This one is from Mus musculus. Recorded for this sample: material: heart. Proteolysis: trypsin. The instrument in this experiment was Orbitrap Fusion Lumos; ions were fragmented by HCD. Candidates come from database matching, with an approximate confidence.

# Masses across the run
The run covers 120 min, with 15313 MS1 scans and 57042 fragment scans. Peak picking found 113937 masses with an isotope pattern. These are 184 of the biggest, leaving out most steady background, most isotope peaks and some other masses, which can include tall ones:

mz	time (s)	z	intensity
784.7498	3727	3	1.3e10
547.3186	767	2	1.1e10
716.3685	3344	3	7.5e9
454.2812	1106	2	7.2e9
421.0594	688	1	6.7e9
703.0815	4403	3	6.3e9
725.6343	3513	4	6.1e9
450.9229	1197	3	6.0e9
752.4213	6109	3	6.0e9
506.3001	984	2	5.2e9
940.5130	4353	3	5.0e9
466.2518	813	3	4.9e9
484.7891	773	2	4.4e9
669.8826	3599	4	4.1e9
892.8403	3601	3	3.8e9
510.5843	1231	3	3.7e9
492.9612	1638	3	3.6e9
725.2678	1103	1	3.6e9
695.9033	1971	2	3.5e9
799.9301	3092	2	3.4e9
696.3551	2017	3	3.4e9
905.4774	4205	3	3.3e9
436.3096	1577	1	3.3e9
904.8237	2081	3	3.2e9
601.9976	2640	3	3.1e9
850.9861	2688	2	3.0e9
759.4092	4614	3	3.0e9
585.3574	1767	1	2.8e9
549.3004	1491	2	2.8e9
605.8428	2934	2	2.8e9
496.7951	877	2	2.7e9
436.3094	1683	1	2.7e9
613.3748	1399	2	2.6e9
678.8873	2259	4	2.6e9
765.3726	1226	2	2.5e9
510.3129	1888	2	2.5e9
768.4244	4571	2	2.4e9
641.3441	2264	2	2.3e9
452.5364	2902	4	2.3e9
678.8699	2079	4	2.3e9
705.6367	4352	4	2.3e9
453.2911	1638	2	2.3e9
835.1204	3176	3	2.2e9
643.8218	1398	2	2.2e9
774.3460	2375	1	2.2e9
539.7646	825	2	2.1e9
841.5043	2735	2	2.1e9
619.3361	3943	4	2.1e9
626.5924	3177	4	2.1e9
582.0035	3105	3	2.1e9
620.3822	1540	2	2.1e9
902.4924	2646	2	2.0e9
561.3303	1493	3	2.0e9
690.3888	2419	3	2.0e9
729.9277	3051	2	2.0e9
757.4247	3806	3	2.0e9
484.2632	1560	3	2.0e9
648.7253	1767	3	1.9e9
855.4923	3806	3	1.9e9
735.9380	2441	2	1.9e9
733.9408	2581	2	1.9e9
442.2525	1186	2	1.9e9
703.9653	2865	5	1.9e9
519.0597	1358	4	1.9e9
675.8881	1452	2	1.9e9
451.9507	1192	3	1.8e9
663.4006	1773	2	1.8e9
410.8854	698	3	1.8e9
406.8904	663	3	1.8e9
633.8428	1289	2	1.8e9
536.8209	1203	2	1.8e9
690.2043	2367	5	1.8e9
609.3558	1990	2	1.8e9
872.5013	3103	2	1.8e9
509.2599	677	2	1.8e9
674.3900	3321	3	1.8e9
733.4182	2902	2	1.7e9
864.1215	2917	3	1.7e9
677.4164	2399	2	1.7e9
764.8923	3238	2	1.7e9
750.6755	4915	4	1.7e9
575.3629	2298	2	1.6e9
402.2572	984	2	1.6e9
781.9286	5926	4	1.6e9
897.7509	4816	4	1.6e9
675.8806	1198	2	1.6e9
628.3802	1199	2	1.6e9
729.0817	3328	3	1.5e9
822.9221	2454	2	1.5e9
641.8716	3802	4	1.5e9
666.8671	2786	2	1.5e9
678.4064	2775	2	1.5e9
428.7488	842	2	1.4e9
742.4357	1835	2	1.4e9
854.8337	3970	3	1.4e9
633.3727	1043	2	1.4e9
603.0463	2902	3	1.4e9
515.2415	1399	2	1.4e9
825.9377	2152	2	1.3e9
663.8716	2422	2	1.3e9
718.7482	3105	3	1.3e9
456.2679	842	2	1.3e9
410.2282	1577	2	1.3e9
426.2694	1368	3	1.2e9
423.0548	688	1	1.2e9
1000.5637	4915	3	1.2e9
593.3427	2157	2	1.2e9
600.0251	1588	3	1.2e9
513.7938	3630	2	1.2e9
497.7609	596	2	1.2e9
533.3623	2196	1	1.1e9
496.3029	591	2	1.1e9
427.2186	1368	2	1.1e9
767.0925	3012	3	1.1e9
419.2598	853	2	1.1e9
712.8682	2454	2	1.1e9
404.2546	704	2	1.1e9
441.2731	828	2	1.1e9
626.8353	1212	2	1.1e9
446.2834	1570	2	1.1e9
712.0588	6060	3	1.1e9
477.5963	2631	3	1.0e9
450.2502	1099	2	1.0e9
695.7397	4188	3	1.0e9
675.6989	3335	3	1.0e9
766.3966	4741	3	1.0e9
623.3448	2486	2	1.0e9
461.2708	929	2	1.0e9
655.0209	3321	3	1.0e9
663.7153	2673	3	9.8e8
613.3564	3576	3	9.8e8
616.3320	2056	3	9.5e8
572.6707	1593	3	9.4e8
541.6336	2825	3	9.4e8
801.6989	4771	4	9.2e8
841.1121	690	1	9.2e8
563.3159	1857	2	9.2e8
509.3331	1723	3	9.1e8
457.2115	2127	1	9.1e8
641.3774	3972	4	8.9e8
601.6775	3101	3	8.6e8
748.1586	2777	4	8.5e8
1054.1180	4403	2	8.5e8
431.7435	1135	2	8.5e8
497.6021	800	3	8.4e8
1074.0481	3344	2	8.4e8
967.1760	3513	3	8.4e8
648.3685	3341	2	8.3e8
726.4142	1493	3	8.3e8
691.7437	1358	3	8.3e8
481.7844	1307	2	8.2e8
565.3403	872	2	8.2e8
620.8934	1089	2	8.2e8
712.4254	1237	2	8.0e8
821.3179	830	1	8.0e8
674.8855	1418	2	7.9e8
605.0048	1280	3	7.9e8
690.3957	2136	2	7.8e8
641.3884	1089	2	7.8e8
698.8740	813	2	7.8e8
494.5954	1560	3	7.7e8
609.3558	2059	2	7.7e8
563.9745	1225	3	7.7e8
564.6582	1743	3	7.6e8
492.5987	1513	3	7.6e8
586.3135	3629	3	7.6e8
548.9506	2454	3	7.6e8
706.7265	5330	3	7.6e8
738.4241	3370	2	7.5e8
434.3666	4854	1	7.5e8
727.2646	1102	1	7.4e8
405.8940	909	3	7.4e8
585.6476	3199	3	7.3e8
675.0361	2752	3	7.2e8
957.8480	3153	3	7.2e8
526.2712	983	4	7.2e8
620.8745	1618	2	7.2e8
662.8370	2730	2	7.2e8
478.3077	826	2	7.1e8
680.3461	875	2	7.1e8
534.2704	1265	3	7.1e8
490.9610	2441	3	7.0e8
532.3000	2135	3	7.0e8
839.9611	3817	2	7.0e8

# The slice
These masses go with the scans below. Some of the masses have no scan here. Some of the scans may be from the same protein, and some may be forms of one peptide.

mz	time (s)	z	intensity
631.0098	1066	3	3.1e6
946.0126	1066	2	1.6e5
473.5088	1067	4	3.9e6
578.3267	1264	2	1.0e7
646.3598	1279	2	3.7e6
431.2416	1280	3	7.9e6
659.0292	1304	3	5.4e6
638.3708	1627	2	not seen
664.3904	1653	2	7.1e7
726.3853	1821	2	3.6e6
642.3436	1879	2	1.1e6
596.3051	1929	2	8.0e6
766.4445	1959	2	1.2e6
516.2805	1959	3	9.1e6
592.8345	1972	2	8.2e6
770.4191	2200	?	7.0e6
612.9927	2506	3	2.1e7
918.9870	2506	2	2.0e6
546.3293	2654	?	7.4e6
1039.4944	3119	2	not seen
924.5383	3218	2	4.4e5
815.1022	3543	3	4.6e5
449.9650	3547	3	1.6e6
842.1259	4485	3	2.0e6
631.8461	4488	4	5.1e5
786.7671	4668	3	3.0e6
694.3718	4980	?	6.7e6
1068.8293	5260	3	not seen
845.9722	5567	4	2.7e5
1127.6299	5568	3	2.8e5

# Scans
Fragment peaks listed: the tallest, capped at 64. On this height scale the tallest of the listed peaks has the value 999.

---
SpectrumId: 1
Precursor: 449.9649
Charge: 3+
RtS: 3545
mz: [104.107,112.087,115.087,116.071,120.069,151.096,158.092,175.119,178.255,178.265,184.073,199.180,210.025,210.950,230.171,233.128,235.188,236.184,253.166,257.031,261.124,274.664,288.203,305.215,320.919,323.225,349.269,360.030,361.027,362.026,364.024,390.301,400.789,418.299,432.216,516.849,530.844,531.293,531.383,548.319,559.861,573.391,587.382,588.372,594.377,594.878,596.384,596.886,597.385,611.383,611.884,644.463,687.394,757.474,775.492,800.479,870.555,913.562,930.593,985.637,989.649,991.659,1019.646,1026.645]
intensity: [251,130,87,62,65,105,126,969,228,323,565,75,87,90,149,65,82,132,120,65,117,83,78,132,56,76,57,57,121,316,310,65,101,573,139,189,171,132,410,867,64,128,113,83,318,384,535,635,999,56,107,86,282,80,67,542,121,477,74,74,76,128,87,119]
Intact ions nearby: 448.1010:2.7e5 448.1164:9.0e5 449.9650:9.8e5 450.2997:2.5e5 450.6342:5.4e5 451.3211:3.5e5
Interpretation: [TMTpro]-LIIRPYLR - high, 99%
Interpreted peaks:
m/z 175.119: y1
m/z 548.319: y4
m/z 418.299: b1
m/z 800.479: y6-NH3
m/z 913.562: y7-NH3
m/z 531.383: b2
m/z 687.394: y5-NH3
m/z 530.844: b6++
m/z 531.293: y4-NH3
m/z 305.215: cleaved tag
m/z 112.087: Imm-R-NH3
m/z 158.092: y1-NH3
m/z 587.382: b7++
m/z 400.789: b4++
m/z 644.463: b3
m/z 274.664: y4++
m/z 288.203: y2
m/z 930.593: y7
m/z 390.301: a1

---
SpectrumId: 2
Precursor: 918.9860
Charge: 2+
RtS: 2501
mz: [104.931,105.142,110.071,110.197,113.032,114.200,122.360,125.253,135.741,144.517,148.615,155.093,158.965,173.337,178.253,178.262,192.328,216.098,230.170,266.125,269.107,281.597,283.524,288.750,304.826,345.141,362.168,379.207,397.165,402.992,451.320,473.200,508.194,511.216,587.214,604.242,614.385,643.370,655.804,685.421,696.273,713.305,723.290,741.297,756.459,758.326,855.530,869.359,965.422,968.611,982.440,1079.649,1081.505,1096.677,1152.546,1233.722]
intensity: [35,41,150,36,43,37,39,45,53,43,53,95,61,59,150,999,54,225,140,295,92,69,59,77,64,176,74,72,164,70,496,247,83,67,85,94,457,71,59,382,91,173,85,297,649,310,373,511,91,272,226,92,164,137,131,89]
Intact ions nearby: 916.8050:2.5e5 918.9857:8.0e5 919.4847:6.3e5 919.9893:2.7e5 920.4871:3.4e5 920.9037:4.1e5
Interpretation: TNEQMHQLVAAYK[TMTpro] - high, 99%
Interpreted peaks:
m/z 756.459: y4
m/z 869.359: b7
m/z 451.320: y1
m/z 614.385: y2
m/z 685.421: y3
m/z 855.530: y5
m/z 741.297: b6
m/z 266.125: int. HQ
m/z 968.611: y6
m/z 473.200: b4
m/z 982.440: b8
m/z 216.098: b2
m/z 345.141: b3
m/z 713.305: a6
m/z 397.165: int. QMH
m/z 1081.505: b9
m/z 110.071: Imm-H
m/z 1096.677: y7
m/z 1152.546: b10
m/z 604.242: b5
m/z 269.107: int. MH
m/z 1079.649: y7-NH3
m/z 965.422: b8-NH3
m/z 1233.722: y8
m/z 723.290: b6-H2O
m/z 587.214: b5-NH3
m/z 379.207: int. HQL

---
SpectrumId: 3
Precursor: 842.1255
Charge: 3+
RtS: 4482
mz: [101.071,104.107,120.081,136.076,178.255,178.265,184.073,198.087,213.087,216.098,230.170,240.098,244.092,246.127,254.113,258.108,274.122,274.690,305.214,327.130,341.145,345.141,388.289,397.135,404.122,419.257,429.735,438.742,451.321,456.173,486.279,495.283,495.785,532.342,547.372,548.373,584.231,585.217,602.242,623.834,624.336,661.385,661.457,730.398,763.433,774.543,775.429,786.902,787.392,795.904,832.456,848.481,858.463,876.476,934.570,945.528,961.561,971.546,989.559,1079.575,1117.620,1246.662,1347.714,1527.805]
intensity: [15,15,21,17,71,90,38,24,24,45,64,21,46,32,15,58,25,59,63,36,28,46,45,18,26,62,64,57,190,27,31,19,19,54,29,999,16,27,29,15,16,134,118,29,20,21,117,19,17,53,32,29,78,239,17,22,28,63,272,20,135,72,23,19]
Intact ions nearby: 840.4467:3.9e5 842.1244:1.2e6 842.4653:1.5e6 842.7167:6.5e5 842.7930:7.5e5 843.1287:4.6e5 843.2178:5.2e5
Interpretation: [TMTpro]-NLENTIQETNEC[Carbamidomethyl]LLPK[TMTpro] - high, 99%
Interpreted peaks:
m/z 548.373: y2
m/z 989.559: b6
m/z 876.476: b5
m/z 451.321: y1
m/z 1117.620: b7
m/z 661.385: b3
m/z 661.457: y3
m/z 775.429: b4
m/z 858.463: b5-H2O
m/z 1246.662: b8
m/z 971.546: b6-H2O
m/z 305.214: cleaved tag
m/z 419.257: b1
m/z 274.690: y2++
m/z 258.108: int. QE
m/z 532.342: b2
m/z 345.141: int. ENT
m/z 244.092: int. EN
m/z 216.098: int. NT
m/z 327.130: int. ENT-H2O
m/z 246.127: int. C[Carbamidomethyl]L-CO
m/z 848.481: a5
m/z 961.561: a6
m/z 404.122: int. NEC[Carbamidomethyl]
m/z 274.122: int. C[Carbamidomethyl]L
m/z 198.087: int. NT-H2O
m/z 1347.714: b9
m/z 240.098: int. QE-H2O
m/z 774.543: y4
m/z 934.570: y5
m/z 101.071: Imm-Q

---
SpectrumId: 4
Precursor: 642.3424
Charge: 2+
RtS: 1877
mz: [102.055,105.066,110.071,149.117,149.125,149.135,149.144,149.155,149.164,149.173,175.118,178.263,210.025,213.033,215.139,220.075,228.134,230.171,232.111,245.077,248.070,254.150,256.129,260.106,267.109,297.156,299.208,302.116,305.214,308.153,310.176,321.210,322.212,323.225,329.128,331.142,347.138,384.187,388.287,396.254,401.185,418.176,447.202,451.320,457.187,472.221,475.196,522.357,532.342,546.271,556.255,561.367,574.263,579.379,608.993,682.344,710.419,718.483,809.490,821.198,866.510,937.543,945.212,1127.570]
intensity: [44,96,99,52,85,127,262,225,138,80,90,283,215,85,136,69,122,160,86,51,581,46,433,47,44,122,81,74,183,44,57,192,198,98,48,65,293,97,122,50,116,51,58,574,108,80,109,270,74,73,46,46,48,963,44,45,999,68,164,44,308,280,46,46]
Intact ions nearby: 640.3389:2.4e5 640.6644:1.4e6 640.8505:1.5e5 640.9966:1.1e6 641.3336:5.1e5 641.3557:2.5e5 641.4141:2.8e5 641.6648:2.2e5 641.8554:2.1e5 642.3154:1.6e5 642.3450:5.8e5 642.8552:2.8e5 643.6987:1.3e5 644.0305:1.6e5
Interpretation: SC[Carbamidomethyl]VAGVMGAK[TMTpro] - high, 99%
Interpreted peaks:
m/z 710.419: y4
m/z 579.379: y3
m/z 248.070: b2
m/z 451.320: y1
m/z 866.510: y6
m/z 347.138: b3
m/z 937.543: y7
m/z 522.357: y2
m/z 305.214: cleaved tag
m/z 809.490: y5
m/z 228.134: int. VAG
m/z 475.196: b5
m/z 457.187: b5-H2O
m/z 232.111: int. C[Carbamidomethyl]V-CO
m/z 546.271: a6
m/z 220.075: a2
m/z 331.142: int. C[Carbamidomethyl]VA
m/z 447.202: a5
m/z 418.176: b4
m/z 329.128: b3-H2O
m/z 574.263: b6
m/z 260.106: int. C[Carbamidomethyl]V
m/z 561.367: y3-H2O
m/z 556.255: b6-H2O

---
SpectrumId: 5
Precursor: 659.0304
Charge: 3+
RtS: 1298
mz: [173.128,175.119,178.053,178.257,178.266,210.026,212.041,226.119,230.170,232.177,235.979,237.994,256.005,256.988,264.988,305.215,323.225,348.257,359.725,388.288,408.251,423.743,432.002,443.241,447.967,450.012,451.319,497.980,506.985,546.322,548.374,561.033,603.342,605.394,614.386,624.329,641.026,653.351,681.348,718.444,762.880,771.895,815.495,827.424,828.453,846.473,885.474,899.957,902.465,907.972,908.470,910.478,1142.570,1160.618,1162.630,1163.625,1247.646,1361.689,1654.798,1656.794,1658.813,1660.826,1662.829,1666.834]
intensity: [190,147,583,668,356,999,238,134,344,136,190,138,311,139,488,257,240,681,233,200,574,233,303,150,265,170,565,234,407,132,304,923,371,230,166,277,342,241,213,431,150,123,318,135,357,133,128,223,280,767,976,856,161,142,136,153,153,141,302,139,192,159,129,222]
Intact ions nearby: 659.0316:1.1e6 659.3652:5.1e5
Interpretation: [TMTpro]-QRQEIC[Carbamidomethyl]QNYK[TMTpro] - fairly high, 90%
Interpreted peaks:
m/z 451.319: y1
m/z 624.329: b7++
m/z 305.215: cleaved tag
m/z 653.351: precursor-NH3+++
m/z 423.743: b4++
m/z 681.348: b8++
m/z 614.386: y2
m/z 1247.646: b7
m/z 762.880: b9++
m/z 1361.689: b8
m/z 846.473: b4

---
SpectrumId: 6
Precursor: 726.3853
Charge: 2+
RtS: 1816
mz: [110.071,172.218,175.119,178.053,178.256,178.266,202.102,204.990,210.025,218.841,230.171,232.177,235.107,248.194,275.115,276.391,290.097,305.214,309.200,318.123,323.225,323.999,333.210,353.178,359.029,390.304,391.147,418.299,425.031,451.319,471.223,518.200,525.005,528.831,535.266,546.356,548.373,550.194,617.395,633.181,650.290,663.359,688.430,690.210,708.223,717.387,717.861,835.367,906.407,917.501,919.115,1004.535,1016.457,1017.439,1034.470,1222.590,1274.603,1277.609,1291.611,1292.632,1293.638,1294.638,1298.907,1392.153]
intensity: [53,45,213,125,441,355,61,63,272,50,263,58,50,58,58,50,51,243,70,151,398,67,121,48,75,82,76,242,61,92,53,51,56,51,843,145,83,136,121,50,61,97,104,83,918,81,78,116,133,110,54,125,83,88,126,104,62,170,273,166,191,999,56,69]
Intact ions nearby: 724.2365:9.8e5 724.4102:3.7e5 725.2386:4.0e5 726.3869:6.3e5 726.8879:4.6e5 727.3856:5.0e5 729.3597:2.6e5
Interpretation: [TMTpro]-LQAANDSIC[Carbamidomethyl]R - high, 99%
Interpreted peaks:
m/z 535.266: y4
m/z 305.214: cleaved tag
m/z 418.299: b1
m/z 175.119: y1
m/z 318.123: y2-NH3
m/z 546.356: b2
m/z 906.407: y8
m/z 1034.470: y9
m/z 1004.535: b7
m/z 617.395: b3
m/z 835.367: y7
m/z 917.501: b6
m/z 688.430: b4
m/z 1017.439: y9-NH3
m/z 1016.457: y9-H2O
m/z 390.304: a1
m/z 717.387: precursor-H2O++
m/z 717.861: precursor-NH3++
m/z 650.290: y5

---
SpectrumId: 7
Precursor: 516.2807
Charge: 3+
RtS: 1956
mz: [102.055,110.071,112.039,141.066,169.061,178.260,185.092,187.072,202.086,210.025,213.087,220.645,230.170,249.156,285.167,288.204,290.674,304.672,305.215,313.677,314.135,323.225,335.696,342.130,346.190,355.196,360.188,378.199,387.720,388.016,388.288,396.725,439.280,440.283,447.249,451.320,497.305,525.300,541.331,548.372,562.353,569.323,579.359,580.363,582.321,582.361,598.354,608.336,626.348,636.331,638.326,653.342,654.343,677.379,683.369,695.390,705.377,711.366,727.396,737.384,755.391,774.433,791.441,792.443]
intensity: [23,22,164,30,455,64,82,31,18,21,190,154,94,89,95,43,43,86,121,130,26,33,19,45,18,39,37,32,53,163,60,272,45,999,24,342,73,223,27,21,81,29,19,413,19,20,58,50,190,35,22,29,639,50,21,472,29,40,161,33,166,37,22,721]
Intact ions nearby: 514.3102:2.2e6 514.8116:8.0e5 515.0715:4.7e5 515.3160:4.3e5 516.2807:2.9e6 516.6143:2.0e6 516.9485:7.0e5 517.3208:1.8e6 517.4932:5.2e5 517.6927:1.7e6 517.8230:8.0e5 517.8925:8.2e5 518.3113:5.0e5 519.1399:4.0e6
Interpretation: [TMTpro]-M[Oxidation]TTTEDPK[TMTpro] - medium, 80%
Interpreted peaks:
m/z 792.443: y4
m/z 654.343: b3
m/z 451.320: y1
m/z 396.725: y4++
m/z 525.300: a2
m/z 626.348: a3
m/z 755.391: b4
m/z 727.396: a4
m/z 305.215: cleaved tag
m/z 387.720: y4-H2O++
m/z 342.130: int. EDP
m/z 774.433: y4-H2O
m/z 636.331: b3-H2O
m/z 737.384: b4-H2O
m/z 447.249: y5++
m/z 102.055: Imm-E
m/z 548.372: y2

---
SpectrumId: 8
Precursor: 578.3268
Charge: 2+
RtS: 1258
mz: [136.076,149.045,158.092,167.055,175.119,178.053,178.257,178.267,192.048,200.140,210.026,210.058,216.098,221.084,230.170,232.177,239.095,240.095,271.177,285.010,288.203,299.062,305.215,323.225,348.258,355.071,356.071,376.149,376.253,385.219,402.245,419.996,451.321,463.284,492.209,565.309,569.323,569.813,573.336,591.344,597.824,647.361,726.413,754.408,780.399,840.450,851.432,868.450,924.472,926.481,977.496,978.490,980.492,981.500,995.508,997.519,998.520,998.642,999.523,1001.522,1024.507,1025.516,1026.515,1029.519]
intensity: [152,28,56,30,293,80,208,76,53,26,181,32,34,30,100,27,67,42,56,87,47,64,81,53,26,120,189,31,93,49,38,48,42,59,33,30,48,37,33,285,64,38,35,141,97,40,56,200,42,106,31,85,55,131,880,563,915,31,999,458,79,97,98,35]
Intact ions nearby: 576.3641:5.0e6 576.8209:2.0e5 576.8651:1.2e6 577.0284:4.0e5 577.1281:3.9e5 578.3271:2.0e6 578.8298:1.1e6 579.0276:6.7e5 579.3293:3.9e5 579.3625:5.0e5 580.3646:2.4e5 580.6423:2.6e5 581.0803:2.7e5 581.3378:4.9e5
Interpretation: [TMTpro]-ASQYNIR - high, 99%
Interpreted peaks:
m/z 175.119: y1
m/z 591.344: b3
m/z 868.450: b5
m/z 136.076: Imm-Y
m/z 754.408: b4
m/z 780.399: y6
m/z 376.253: b1
m/z 305.215: cleaved tag
m/z 463.284: b2
m/z 158.092: y1-NH3
m/z 271.177: y2-NH3
m/z 385.219: y3-NH3
m/z 569.323: precursor-H2O++
m/z 288.203: y2
m/z 840.450: a5
m/z 402.245: y3
m/z 569.813: precursor-NH3++
m/z 726.413: a4
m/z 573.336: b3-H2O
m/z 565.309: y4
m/z 348.258: a1

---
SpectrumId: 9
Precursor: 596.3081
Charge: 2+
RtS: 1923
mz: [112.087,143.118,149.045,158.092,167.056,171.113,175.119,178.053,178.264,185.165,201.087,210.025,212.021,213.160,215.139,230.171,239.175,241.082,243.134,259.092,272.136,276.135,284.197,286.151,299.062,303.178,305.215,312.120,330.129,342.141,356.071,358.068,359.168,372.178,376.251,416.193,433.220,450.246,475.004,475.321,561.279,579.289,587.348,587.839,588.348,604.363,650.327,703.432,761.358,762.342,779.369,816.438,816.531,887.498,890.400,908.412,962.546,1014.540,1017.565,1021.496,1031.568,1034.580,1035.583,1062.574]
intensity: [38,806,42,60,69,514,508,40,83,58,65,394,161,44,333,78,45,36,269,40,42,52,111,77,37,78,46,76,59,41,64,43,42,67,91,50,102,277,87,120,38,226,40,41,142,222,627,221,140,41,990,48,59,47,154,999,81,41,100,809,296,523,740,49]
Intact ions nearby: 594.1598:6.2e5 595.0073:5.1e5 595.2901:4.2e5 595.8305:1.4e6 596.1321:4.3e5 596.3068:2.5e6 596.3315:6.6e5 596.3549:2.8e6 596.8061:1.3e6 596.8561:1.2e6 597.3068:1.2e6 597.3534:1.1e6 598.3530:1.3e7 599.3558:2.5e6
Interpretation: no peptide assigned

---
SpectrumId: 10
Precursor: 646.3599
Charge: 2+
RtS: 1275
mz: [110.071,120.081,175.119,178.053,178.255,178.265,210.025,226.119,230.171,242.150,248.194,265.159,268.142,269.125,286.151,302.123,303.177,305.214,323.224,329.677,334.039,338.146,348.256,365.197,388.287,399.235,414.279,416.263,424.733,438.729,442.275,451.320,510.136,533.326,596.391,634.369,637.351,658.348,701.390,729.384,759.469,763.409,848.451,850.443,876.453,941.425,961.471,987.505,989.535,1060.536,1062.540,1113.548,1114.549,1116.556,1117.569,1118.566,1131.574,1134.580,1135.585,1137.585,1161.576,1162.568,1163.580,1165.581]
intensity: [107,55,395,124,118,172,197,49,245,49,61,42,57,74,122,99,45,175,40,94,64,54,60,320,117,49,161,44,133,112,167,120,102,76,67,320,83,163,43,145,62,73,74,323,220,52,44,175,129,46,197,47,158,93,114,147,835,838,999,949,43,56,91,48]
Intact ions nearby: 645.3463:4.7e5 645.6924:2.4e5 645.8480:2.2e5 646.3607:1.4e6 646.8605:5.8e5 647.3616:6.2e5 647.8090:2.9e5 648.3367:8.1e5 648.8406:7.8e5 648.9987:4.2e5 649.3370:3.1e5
Interpretation: [TMTpro]-HSEAFLQR - high, 99%
Interpreted peaks:
m/z 175.119: y1
m/z 850.443: y7
m/z 634.369: y5
m/z 365.197: b4++
m/z 876.453: b5
m/z 305.214: cleaved tag
m/z 442.275: b1
m/z 658.348: b3
m/z 414.279: a1
m/z 729.384: b4
m/z 989.535: b6
m/z 286.151: y2-NH3
m/z 438.729: b5++
m/z 110.071: Imm-H
m/z 637.351: precursor-H2O++
m/z 763.409: y6
m/z 120.081: Imm-F
m/z 399.235: y3-NH3
m/z 303.177: y2
m/z 416.263: y3
m/z 701.390: a4

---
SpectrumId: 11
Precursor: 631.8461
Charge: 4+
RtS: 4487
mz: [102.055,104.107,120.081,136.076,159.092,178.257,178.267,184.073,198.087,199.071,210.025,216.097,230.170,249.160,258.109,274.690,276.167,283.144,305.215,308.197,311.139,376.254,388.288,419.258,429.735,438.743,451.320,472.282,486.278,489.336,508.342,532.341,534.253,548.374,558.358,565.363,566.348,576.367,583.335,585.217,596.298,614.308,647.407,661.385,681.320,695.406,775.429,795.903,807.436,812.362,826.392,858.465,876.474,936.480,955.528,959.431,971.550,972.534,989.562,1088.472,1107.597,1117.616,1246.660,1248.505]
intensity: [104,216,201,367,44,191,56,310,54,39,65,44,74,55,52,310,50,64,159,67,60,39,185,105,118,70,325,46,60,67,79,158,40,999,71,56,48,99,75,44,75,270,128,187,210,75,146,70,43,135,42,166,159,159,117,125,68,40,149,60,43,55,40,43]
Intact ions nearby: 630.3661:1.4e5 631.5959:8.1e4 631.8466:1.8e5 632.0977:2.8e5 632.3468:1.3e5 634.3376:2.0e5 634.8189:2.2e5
Same neutral mass as scan 3, in a different charge state and at about the same time. Shared peaks include scan 3's b4, b5, b6, b7, b8, y1, y2 and y2++.
Interpretation: [TMTpro]-NLENTIQETNEC[Carbamidomethyl]LLPK[TMTpro] - high, 99%
Interpreted peaks:
m/z 548.374: y2
m/z 451.320: y1
m/z 274.690: y2++
m/z 661.385: b3
m/z 858.465: b5-H2O
m/z 876.474: b5
m/z 305.215: cleaved tag
m/z 532.341: b2
m/z 989.562: b6
m/z 775.429: b4
m/z 419.258: b1
m/z 102.055: Imm-E
m/z 971.550: b6-H2O
m/z 1117.616: b7
m/z 972.534: b6-NH3
m/z 1246.660: b8

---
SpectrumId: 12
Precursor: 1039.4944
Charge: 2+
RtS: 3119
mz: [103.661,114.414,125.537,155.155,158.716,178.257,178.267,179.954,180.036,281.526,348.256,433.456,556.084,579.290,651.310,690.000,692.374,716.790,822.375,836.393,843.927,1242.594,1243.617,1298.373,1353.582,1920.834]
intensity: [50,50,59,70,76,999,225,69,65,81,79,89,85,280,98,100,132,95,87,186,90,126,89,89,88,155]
Interpretation: [TMTpro]-C[Carbamidomethyl]GEGQLC[Carbamidomethyl]YNLPGSYR - fairly high, 90%
Interpreted peaks:
m/z 579.290: y5
m/z 836.393: b5
m/z 692.374: y6
m/z 1242.594: y10
m/z 651.310: b3

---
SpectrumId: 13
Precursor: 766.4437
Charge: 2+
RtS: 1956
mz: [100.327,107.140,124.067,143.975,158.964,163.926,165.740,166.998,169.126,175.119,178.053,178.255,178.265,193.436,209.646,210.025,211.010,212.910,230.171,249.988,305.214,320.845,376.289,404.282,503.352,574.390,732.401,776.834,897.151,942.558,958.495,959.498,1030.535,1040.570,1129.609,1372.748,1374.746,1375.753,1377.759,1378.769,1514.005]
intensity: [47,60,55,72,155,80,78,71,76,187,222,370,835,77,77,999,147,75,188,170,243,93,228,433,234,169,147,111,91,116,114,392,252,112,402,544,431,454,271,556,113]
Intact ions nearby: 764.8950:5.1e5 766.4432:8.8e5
Interpretation: [TMTpro]-VVAPEAAQTSVR - high, 99%
Interpreted peaks:
m/z 404.282: b1
m/z 305.214: cleaved tag
m/z 503.352: b2
m/z 376.289: a1
m/z 175.119: y1
m/z 574.390: b3
m/z 732.401: y7
m/z 942.558: b7
m/z 958.495: y9

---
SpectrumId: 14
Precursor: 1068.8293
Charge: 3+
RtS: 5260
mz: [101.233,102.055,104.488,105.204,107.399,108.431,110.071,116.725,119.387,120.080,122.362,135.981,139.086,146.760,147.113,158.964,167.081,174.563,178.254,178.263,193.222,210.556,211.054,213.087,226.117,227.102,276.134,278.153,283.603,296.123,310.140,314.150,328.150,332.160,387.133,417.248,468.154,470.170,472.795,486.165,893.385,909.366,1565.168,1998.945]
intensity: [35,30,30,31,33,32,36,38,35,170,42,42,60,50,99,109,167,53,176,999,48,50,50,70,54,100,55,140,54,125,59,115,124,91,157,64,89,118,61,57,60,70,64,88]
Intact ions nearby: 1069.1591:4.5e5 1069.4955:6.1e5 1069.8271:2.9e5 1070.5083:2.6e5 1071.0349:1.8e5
Interpretation: not identified

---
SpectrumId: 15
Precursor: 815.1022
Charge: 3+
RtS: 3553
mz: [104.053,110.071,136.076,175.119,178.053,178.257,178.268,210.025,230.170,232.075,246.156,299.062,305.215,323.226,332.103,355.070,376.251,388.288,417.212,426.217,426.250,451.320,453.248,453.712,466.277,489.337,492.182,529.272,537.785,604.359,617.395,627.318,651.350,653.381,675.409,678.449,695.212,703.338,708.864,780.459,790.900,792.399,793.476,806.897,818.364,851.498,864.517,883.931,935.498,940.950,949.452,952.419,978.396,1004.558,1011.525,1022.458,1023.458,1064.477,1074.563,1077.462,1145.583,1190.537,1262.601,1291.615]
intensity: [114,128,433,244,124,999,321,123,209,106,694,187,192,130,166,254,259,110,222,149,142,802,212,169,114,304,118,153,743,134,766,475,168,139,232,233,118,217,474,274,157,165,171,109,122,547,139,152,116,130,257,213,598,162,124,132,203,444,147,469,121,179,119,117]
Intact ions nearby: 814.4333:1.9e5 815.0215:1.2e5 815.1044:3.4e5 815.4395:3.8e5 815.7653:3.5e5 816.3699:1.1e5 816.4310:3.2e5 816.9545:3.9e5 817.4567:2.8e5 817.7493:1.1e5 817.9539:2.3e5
Interpretation: [TMTpro]-RVDFHDVQDYADNIK[TMTpro] - high, 99%
Interpreted peaks:
m/z 451.320: y1
m/z 537.785: b6++
m/z 627.318: y8-NH3++
m/z 708.864: b9++
m/z 136.076: Imm-Y
m/z 678.449: y3
m/z 675.409: b3
m/z 305.215: cleaved tag
m/z 793.476: y4
m/z 651.350: b8++
m/z 529.272: b6-NH3++
m/z 1074.563: b6
m/z 864.517: y5
m/z 110.071: Imm-H

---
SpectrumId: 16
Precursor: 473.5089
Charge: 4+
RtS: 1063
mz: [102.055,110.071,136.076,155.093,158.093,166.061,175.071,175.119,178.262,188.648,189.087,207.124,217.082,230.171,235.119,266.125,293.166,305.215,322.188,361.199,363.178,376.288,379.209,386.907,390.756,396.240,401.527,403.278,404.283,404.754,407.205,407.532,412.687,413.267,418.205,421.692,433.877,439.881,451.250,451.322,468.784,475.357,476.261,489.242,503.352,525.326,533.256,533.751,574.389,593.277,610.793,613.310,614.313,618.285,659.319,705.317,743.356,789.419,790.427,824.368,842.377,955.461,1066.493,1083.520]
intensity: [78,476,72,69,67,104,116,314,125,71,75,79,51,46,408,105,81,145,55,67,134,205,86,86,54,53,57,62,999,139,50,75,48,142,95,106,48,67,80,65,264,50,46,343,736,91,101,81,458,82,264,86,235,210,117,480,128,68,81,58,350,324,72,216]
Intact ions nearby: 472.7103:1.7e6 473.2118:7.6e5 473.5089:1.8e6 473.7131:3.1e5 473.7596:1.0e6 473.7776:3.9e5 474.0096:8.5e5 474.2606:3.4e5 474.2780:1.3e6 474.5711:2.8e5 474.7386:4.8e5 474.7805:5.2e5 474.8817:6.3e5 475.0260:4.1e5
Interpretation: [TMTpro]-VVAPHQLHSEANER - high, 99%
Interpreted peaks:
m/z 404.283: b1
m/z 503.352: b2
m/z 705.317: y6
m/z 110.071: Imm-H
m/z 574.389: b3
m/z 235.119: int. PH
m/z 842.377: y7
m/z 489.242: y4
m/z 955.461: y8
m/z 175.119: y1
m/z 468.784: b6++
m/z 610.793: y10++
m/z 1083.520: y9
m/z 618.285: y5
m/z 376.288: a1
m/z 305.215: cleaved tag
m/z 404.754: b5++
m/z 363.178: int. PHQ
m/z 659.319: y11++
m/z 421.692: y7++
m/z 266.125: int. HQ
m/z 533.256: y9-H2O++
m/z 418.205: y3
m/z 525.326: b7++
m/z 379.209: int. HQL
m/z 533.751: y9-NH3++
m/z 207.124: int. PH-CO
m/z 102.055: Imm-E
m/z 407.532: y10+++
m/z 189.087: int. SE-CO
m/z 1066.493: y9-NH3
m/z 158.093: y1-NH3
m/z 439.881: y11+++
m/z 824.368: y7-H2O
m/z 396.240: b8+++
m/z 217.082: int. SE
m/z 475.357: a2
m/z 412.687: y7-H2O++
m/z 476.261: int. PHQL

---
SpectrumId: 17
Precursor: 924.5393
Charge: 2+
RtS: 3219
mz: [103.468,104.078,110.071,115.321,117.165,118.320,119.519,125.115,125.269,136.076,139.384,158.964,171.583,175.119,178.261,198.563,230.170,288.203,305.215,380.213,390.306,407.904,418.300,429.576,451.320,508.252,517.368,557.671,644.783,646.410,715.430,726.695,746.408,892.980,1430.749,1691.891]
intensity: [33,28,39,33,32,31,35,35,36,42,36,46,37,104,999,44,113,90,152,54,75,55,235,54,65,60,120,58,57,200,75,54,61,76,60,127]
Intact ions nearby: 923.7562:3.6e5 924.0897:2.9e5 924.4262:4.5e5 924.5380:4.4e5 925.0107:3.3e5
Interpretation: none found

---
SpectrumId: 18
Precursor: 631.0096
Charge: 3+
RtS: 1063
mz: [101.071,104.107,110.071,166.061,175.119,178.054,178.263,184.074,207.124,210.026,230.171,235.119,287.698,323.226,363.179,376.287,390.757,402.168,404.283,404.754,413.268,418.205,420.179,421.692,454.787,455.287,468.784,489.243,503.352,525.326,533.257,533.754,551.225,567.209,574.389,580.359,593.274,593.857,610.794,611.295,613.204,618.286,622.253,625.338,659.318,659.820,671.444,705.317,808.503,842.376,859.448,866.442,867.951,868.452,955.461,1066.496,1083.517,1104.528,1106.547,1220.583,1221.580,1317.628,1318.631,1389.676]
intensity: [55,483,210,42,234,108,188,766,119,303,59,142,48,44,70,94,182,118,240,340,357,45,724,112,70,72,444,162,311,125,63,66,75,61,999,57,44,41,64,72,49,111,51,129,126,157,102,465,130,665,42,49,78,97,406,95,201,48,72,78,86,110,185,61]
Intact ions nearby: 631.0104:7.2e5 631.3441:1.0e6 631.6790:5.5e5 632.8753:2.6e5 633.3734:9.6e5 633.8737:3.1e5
Same neutral mass as scan 16, at another charge and at about the same time. Recurring here: that scan's y5, y6, y7, y7++, y8, y9, y10++ and y11++.
Interpretation: [TMTpro]-VVAPHQLHSEANER - high, 99%
Interpreted peaks:
m/z 574.389: b3
m/z 842.376: y7
m/z 705.317: y6
m/z 468.784: b6++
m/z 955.461: y8
m/z 404.754: b5++
m/z 503.352: b2
m/z 404.283: b1
m/z 175.119: y1
m/z 110.071: Imm-H
m/z 1083.517: y9
m/z 489.243: y4
m/z 659.820: y11++ 13C
m/z 235.119: int. PH
m/z 808.503: b5
m/z 625.338: precursor-NH3+++
m/z 659.318: y11++
m/z 525.326: b7++
m/z 207.124: int. PH-CO
m/z 421.692: y7++
m/z 618.286: y5
m/z 1317.628: y11
m/z 671.444: b4
m/z 1066.496: y9-NH3
m/z 376.287: a1
m/z 1221.580: y10 13C
m/z 1220.583: y10
m/z 611.295: y10++ 13C
m/z 363.179: int. PHQ
m/z 533.754: y9-NH3++
m/z 610.794: y10++
m/z 533.257: y9-H2O++
m/z 101.071: Imm-Q
m/z 418.205: y3
m/z 593.857: b8++

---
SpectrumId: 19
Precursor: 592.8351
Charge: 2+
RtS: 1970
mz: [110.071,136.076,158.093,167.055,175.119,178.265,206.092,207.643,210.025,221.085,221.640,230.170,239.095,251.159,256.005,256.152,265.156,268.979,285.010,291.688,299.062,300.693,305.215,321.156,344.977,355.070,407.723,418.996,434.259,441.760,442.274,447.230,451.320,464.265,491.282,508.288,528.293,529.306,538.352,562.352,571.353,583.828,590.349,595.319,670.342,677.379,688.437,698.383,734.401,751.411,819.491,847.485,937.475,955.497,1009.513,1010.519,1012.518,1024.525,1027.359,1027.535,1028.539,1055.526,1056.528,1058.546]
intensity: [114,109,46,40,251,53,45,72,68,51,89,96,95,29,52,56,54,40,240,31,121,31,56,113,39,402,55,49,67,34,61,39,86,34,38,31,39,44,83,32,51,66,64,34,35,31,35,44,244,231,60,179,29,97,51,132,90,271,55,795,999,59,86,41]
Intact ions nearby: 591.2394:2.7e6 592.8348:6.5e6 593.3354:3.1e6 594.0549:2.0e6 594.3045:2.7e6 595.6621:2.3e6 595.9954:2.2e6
Interpretation: [TMTpro]-EGVSGLYR - high, 99%
Interpreted peaks:
m/z 175.119: y1
m/z 734.401: b5
m/z 751.411: y7
m/z 847.485: b6
m/z 321.156: y2-NH3
m/z 136.076: Imm-Y
m/z 434.259: b1
m/z 583.828: precursor-H2O++
m/z 590.349: b3
m/z 819.491: a6
m/z 305.215: cleaved tag
m/z 158.093: y1-NH3
m/z 491.282: b2
m/z 595.319: y5
m/z 562.352: a3
m/z 677.379: b4
m/z 508.288: y4

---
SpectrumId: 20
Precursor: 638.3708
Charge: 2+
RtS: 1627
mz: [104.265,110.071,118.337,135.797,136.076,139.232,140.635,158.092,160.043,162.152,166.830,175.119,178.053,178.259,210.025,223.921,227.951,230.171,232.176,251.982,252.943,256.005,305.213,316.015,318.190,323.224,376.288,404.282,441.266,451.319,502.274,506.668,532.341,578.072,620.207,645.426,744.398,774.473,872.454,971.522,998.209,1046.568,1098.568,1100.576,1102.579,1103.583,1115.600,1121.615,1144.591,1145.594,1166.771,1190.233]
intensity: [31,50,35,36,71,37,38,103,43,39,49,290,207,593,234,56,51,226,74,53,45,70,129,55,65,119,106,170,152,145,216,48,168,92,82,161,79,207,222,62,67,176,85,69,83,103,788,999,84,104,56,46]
Interpretation: [TMTpro]-VQLEQAGAR - high, 98%
Interpreted peaks:
m/z 175.119: y1
m/z 872.454: y8
m/z 502.274: y5
m/z 774.473: b4
m/z 404.282: b1
m/z 532.341: b2
m/z 645.426: b3
m/z 305.213: cleaved tag
m/z 376.288: a1
m/z 158.092: y1-NH3
m/z 744.398: y7

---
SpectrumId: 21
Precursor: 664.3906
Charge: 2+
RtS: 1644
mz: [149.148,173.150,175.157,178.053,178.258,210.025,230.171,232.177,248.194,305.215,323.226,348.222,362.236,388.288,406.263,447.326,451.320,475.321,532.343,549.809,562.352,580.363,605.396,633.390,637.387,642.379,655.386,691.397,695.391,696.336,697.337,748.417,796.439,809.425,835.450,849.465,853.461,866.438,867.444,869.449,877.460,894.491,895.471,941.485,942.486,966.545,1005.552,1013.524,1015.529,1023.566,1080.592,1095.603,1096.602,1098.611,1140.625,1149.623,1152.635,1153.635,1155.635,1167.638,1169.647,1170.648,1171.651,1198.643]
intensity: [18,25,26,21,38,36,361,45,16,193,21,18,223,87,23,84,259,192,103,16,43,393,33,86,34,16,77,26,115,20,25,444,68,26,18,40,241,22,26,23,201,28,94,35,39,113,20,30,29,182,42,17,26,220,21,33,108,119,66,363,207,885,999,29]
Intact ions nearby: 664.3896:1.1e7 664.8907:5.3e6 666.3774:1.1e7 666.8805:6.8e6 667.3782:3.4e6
Interpretation: [TMTpro]-GIGTDEK[TMTpro] - low, 60%; else [TMTpro]-GLGTDEK[TMTpro] - very low, 35%
Leucine and isoleucine cannot be told apart here.
Interpreted peaks, taking the likeliest candidate:
m/z 748.417: b5
m/z 580.363: y2
m/z 451.320: y1
m/z 853.461: y5
m/z 362.236: b1
m/z 877.460: b6
m/z 305.215: cleaved tag
m/z 475.321: b2
m/z 695.391: y3
m/z 966.545: y6
m/z 532.343: b3
m/z 633.390: b4
m/z 447.326: a2
m/z 655.386: precursor-H2O++
m/z 796.439: y4
m/z 562.352: y2-H2O
m/z 849.465: a6
m/z 605.396: a4
m/z 835.450: y5-H2O

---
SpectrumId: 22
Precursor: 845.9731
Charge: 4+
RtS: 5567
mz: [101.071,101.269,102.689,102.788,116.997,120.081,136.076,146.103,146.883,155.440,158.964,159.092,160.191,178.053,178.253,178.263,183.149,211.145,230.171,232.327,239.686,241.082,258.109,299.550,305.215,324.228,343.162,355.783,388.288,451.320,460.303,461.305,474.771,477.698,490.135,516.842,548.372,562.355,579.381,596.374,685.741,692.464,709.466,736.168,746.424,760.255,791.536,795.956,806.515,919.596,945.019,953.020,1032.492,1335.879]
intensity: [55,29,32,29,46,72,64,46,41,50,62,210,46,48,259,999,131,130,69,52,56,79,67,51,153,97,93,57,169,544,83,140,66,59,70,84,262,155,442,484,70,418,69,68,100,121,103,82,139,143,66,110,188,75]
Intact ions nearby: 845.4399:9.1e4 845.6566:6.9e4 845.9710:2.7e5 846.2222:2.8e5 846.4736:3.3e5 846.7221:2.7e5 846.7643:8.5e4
Interpretation: YK[TMTpro]PIILTDDQVDQALWEEQVLQK[TMTpro] - high, 98%
Interpreted peaks:
m/z 451.320: y1
m/z 596.374: b2
m/z 579.381: y2
m/z 692.464: y3
m/z 159.092: Imm-W
m/z 562.355: y2-NH3
m/z 305.215: cleaved tag
m/z 919.596: b5
m/z 806.515: b4
m/z 183.149: int. PI-CO
m/z 211.145: int. PI
m/z 953.020: b14++
m/z 791.536: y4
m/z 746.424: b10++
m/z 324.228: int. PII
m/z 343.162: int. DQV
m/z 516.842: b6++
m/z 460.303: b5++
m/z 795.956: b11++
m/z 258.109: int. EQ
m/z 136.076: Imm-Y
m/z 101.071: Imm-Q

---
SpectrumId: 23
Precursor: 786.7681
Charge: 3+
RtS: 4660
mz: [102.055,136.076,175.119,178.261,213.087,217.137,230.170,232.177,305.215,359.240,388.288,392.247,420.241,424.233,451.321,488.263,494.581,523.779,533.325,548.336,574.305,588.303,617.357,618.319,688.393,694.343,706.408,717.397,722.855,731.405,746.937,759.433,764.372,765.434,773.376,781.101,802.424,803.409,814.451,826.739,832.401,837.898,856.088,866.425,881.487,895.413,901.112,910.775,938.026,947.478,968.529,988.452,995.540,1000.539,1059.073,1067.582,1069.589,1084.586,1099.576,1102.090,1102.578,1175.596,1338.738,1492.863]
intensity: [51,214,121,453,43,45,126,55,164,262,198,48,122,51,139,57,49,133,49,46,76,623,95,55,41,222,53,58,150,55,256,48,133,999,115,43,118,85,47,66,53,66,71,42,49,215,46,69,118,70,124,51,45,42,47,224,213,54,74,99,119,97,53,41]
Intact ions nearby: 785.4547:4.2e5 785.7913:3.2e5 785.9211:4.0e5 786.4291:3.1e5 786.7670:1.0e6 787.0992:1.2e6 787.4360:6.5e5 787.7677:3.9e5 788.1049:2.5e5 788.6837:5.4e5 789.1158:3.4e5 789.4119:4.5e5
Interpretation: [TMTpro]-DLM[Oxidation]ADLK[TMTpro]SEISGDLAR - high, 99%
Interpreted peaks:
m/z 765.434: precursor-CH4SO+++
m/z 359.240: y3
m/z 746.937: y11++
m/z 305.215: cleaved tag
m/z 420.241: b1
m/z 175.119: y1
m/z 802.424: b5-CH4SO
m/z 947.478: y9
m/z 618.319: y6
m/z 731.405: y7
m/z 706.408: b7++
m/z 102.055: Imm-E
m/z 533.325: b2
m/z 392.247: a1
m/z 814.451: b9++
m/z 866.425: b5
m/z 1492.863: y11

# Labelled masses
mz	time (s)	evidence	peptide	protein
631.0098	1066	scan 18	[TMTpro]-VVAPHQLHSEANER	Timm29
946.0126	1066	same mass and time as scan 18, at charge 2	[TMTpro]-VVAPHQLHSEANER	Timm29
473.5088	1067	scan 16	[TMTpro]-VVAPHQLHSEANER	Timm29
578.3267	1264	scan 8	[TMTpro]-ASQYNIR	Uba3
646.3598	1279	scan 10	[TMTpro]-HSEAFLQR	Timm29
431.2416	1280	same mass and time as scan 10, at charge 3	[TMTpro]-HSEAFLQR	Timm29
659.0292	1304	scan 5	[TMTpro]-QRQEIC[Carbamidomethyl]QNYK[TMTpro]	Anxa6
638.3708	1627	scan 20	[TMTpro]-VQLEQAGAR	MKIAA0657 protein (Q80TU8)
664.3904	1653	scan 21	[TMTpro]-GIGTDEK[TMTpro] (I or L uncertain)	a variant or close relative of Anxa6
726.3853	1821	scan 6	[TMTpro]-LQAANDSIC[Carbamidomethyl]R	Bloc1s5
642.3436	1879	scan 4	SC[Carbamidomethyl]VAGVMGAK[TMTpro]	Fbln2
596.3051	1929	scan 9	unknown	-
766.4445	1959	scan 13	[TMTpro]-VVAPEAAQTSVR	MKIAA0657 protein (Q80TU8)
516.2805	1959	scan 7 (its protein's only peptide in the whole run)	[TMTpro]-M[Oxidation]TTTEDPK[TMTpro] (uncertain)	Vps13d, if the peptide is right (rests on one peptide)
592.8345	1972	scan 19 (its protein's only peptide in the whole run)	[TMTpro]-EGVSGLYR	Slc25a24 (rests on one peptide)
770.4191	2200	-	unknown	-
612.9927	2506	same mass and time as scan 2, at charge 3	TNEQMHQLVAAYK[TMTpro]	Anxa6
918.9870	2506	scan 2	TNEQMHQLVAAYK[TMTpro]	Anxa6
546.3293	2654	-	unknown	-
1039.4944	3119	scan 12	[TMTpro]-C[Carbamidomethyl]GEGQLC[Carbamidomethyl]YNLPGSYR	Fbln2
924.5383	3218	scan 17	unknown	-
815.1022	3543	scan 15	[TMTpro]-RVDFHDVQDYADNIK[TMTpro]	Rab24
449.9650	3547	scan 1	[TMTpro]-LIIRPYLR	Dnajc11
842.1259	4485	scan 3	[TMTpro]-NLENTIQETNEC[Carbamidomethyl]LLPK[TMTpro]	Bloc1s5
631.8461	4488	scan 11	[TMTpro]-NLENTIQETNEC[Carbamidomethyl]LLPK[TMTpro]	Bloc1s5
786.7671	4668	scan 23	[TMTpro]-DLM[Oxidation]ADLK[TMTpro]SEISGDLAR	Anxa6
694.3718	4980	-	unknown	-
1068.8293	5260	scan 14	unknown	-
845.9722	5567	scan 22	YK[TMTpro]PIILTDDQVDQALWEEQVLQK[TMTpro]	Timm29
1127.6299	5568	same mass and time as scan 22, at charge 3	YK[TMTpro]PIILTDDQVDQALWEEQVLQK[TMTpro]	Timm29

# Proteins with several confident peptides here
- Scans 2, 5, 21 and 23: 4 peptides of Annexin A6 (Anxa6, P14824) or of its close relatives.
- Scans 3, 6 and 11: 2 peptides of Biogenesis of lysosome-related organelles complex 1 subunit 5 (Bloc1s5, Q8R015). These scans cover residues 76-91 and 107-116 of its 185 residues.
- Scans 4 and 12: 2 peptides of Fibulin-2 (Fbln2, P37889). These scans cover residues 478-487 and 906-920 of its 1221 residues.
- Scans 10, 16, 18 and 22: 3 peptides of Mitochondrial import inner membrane translocase subunit Tim29 (Timm29, Q8BGX2). These scans cover residues 111-118, 204-217 and 223-245 of its 266 residues.
- Scans 13 and 20: 2 peptides of MKIAA0657 protein (mKIAA0657, Q80TU8). These scans cover residues 423-434 and 469-477 of its 782 residues.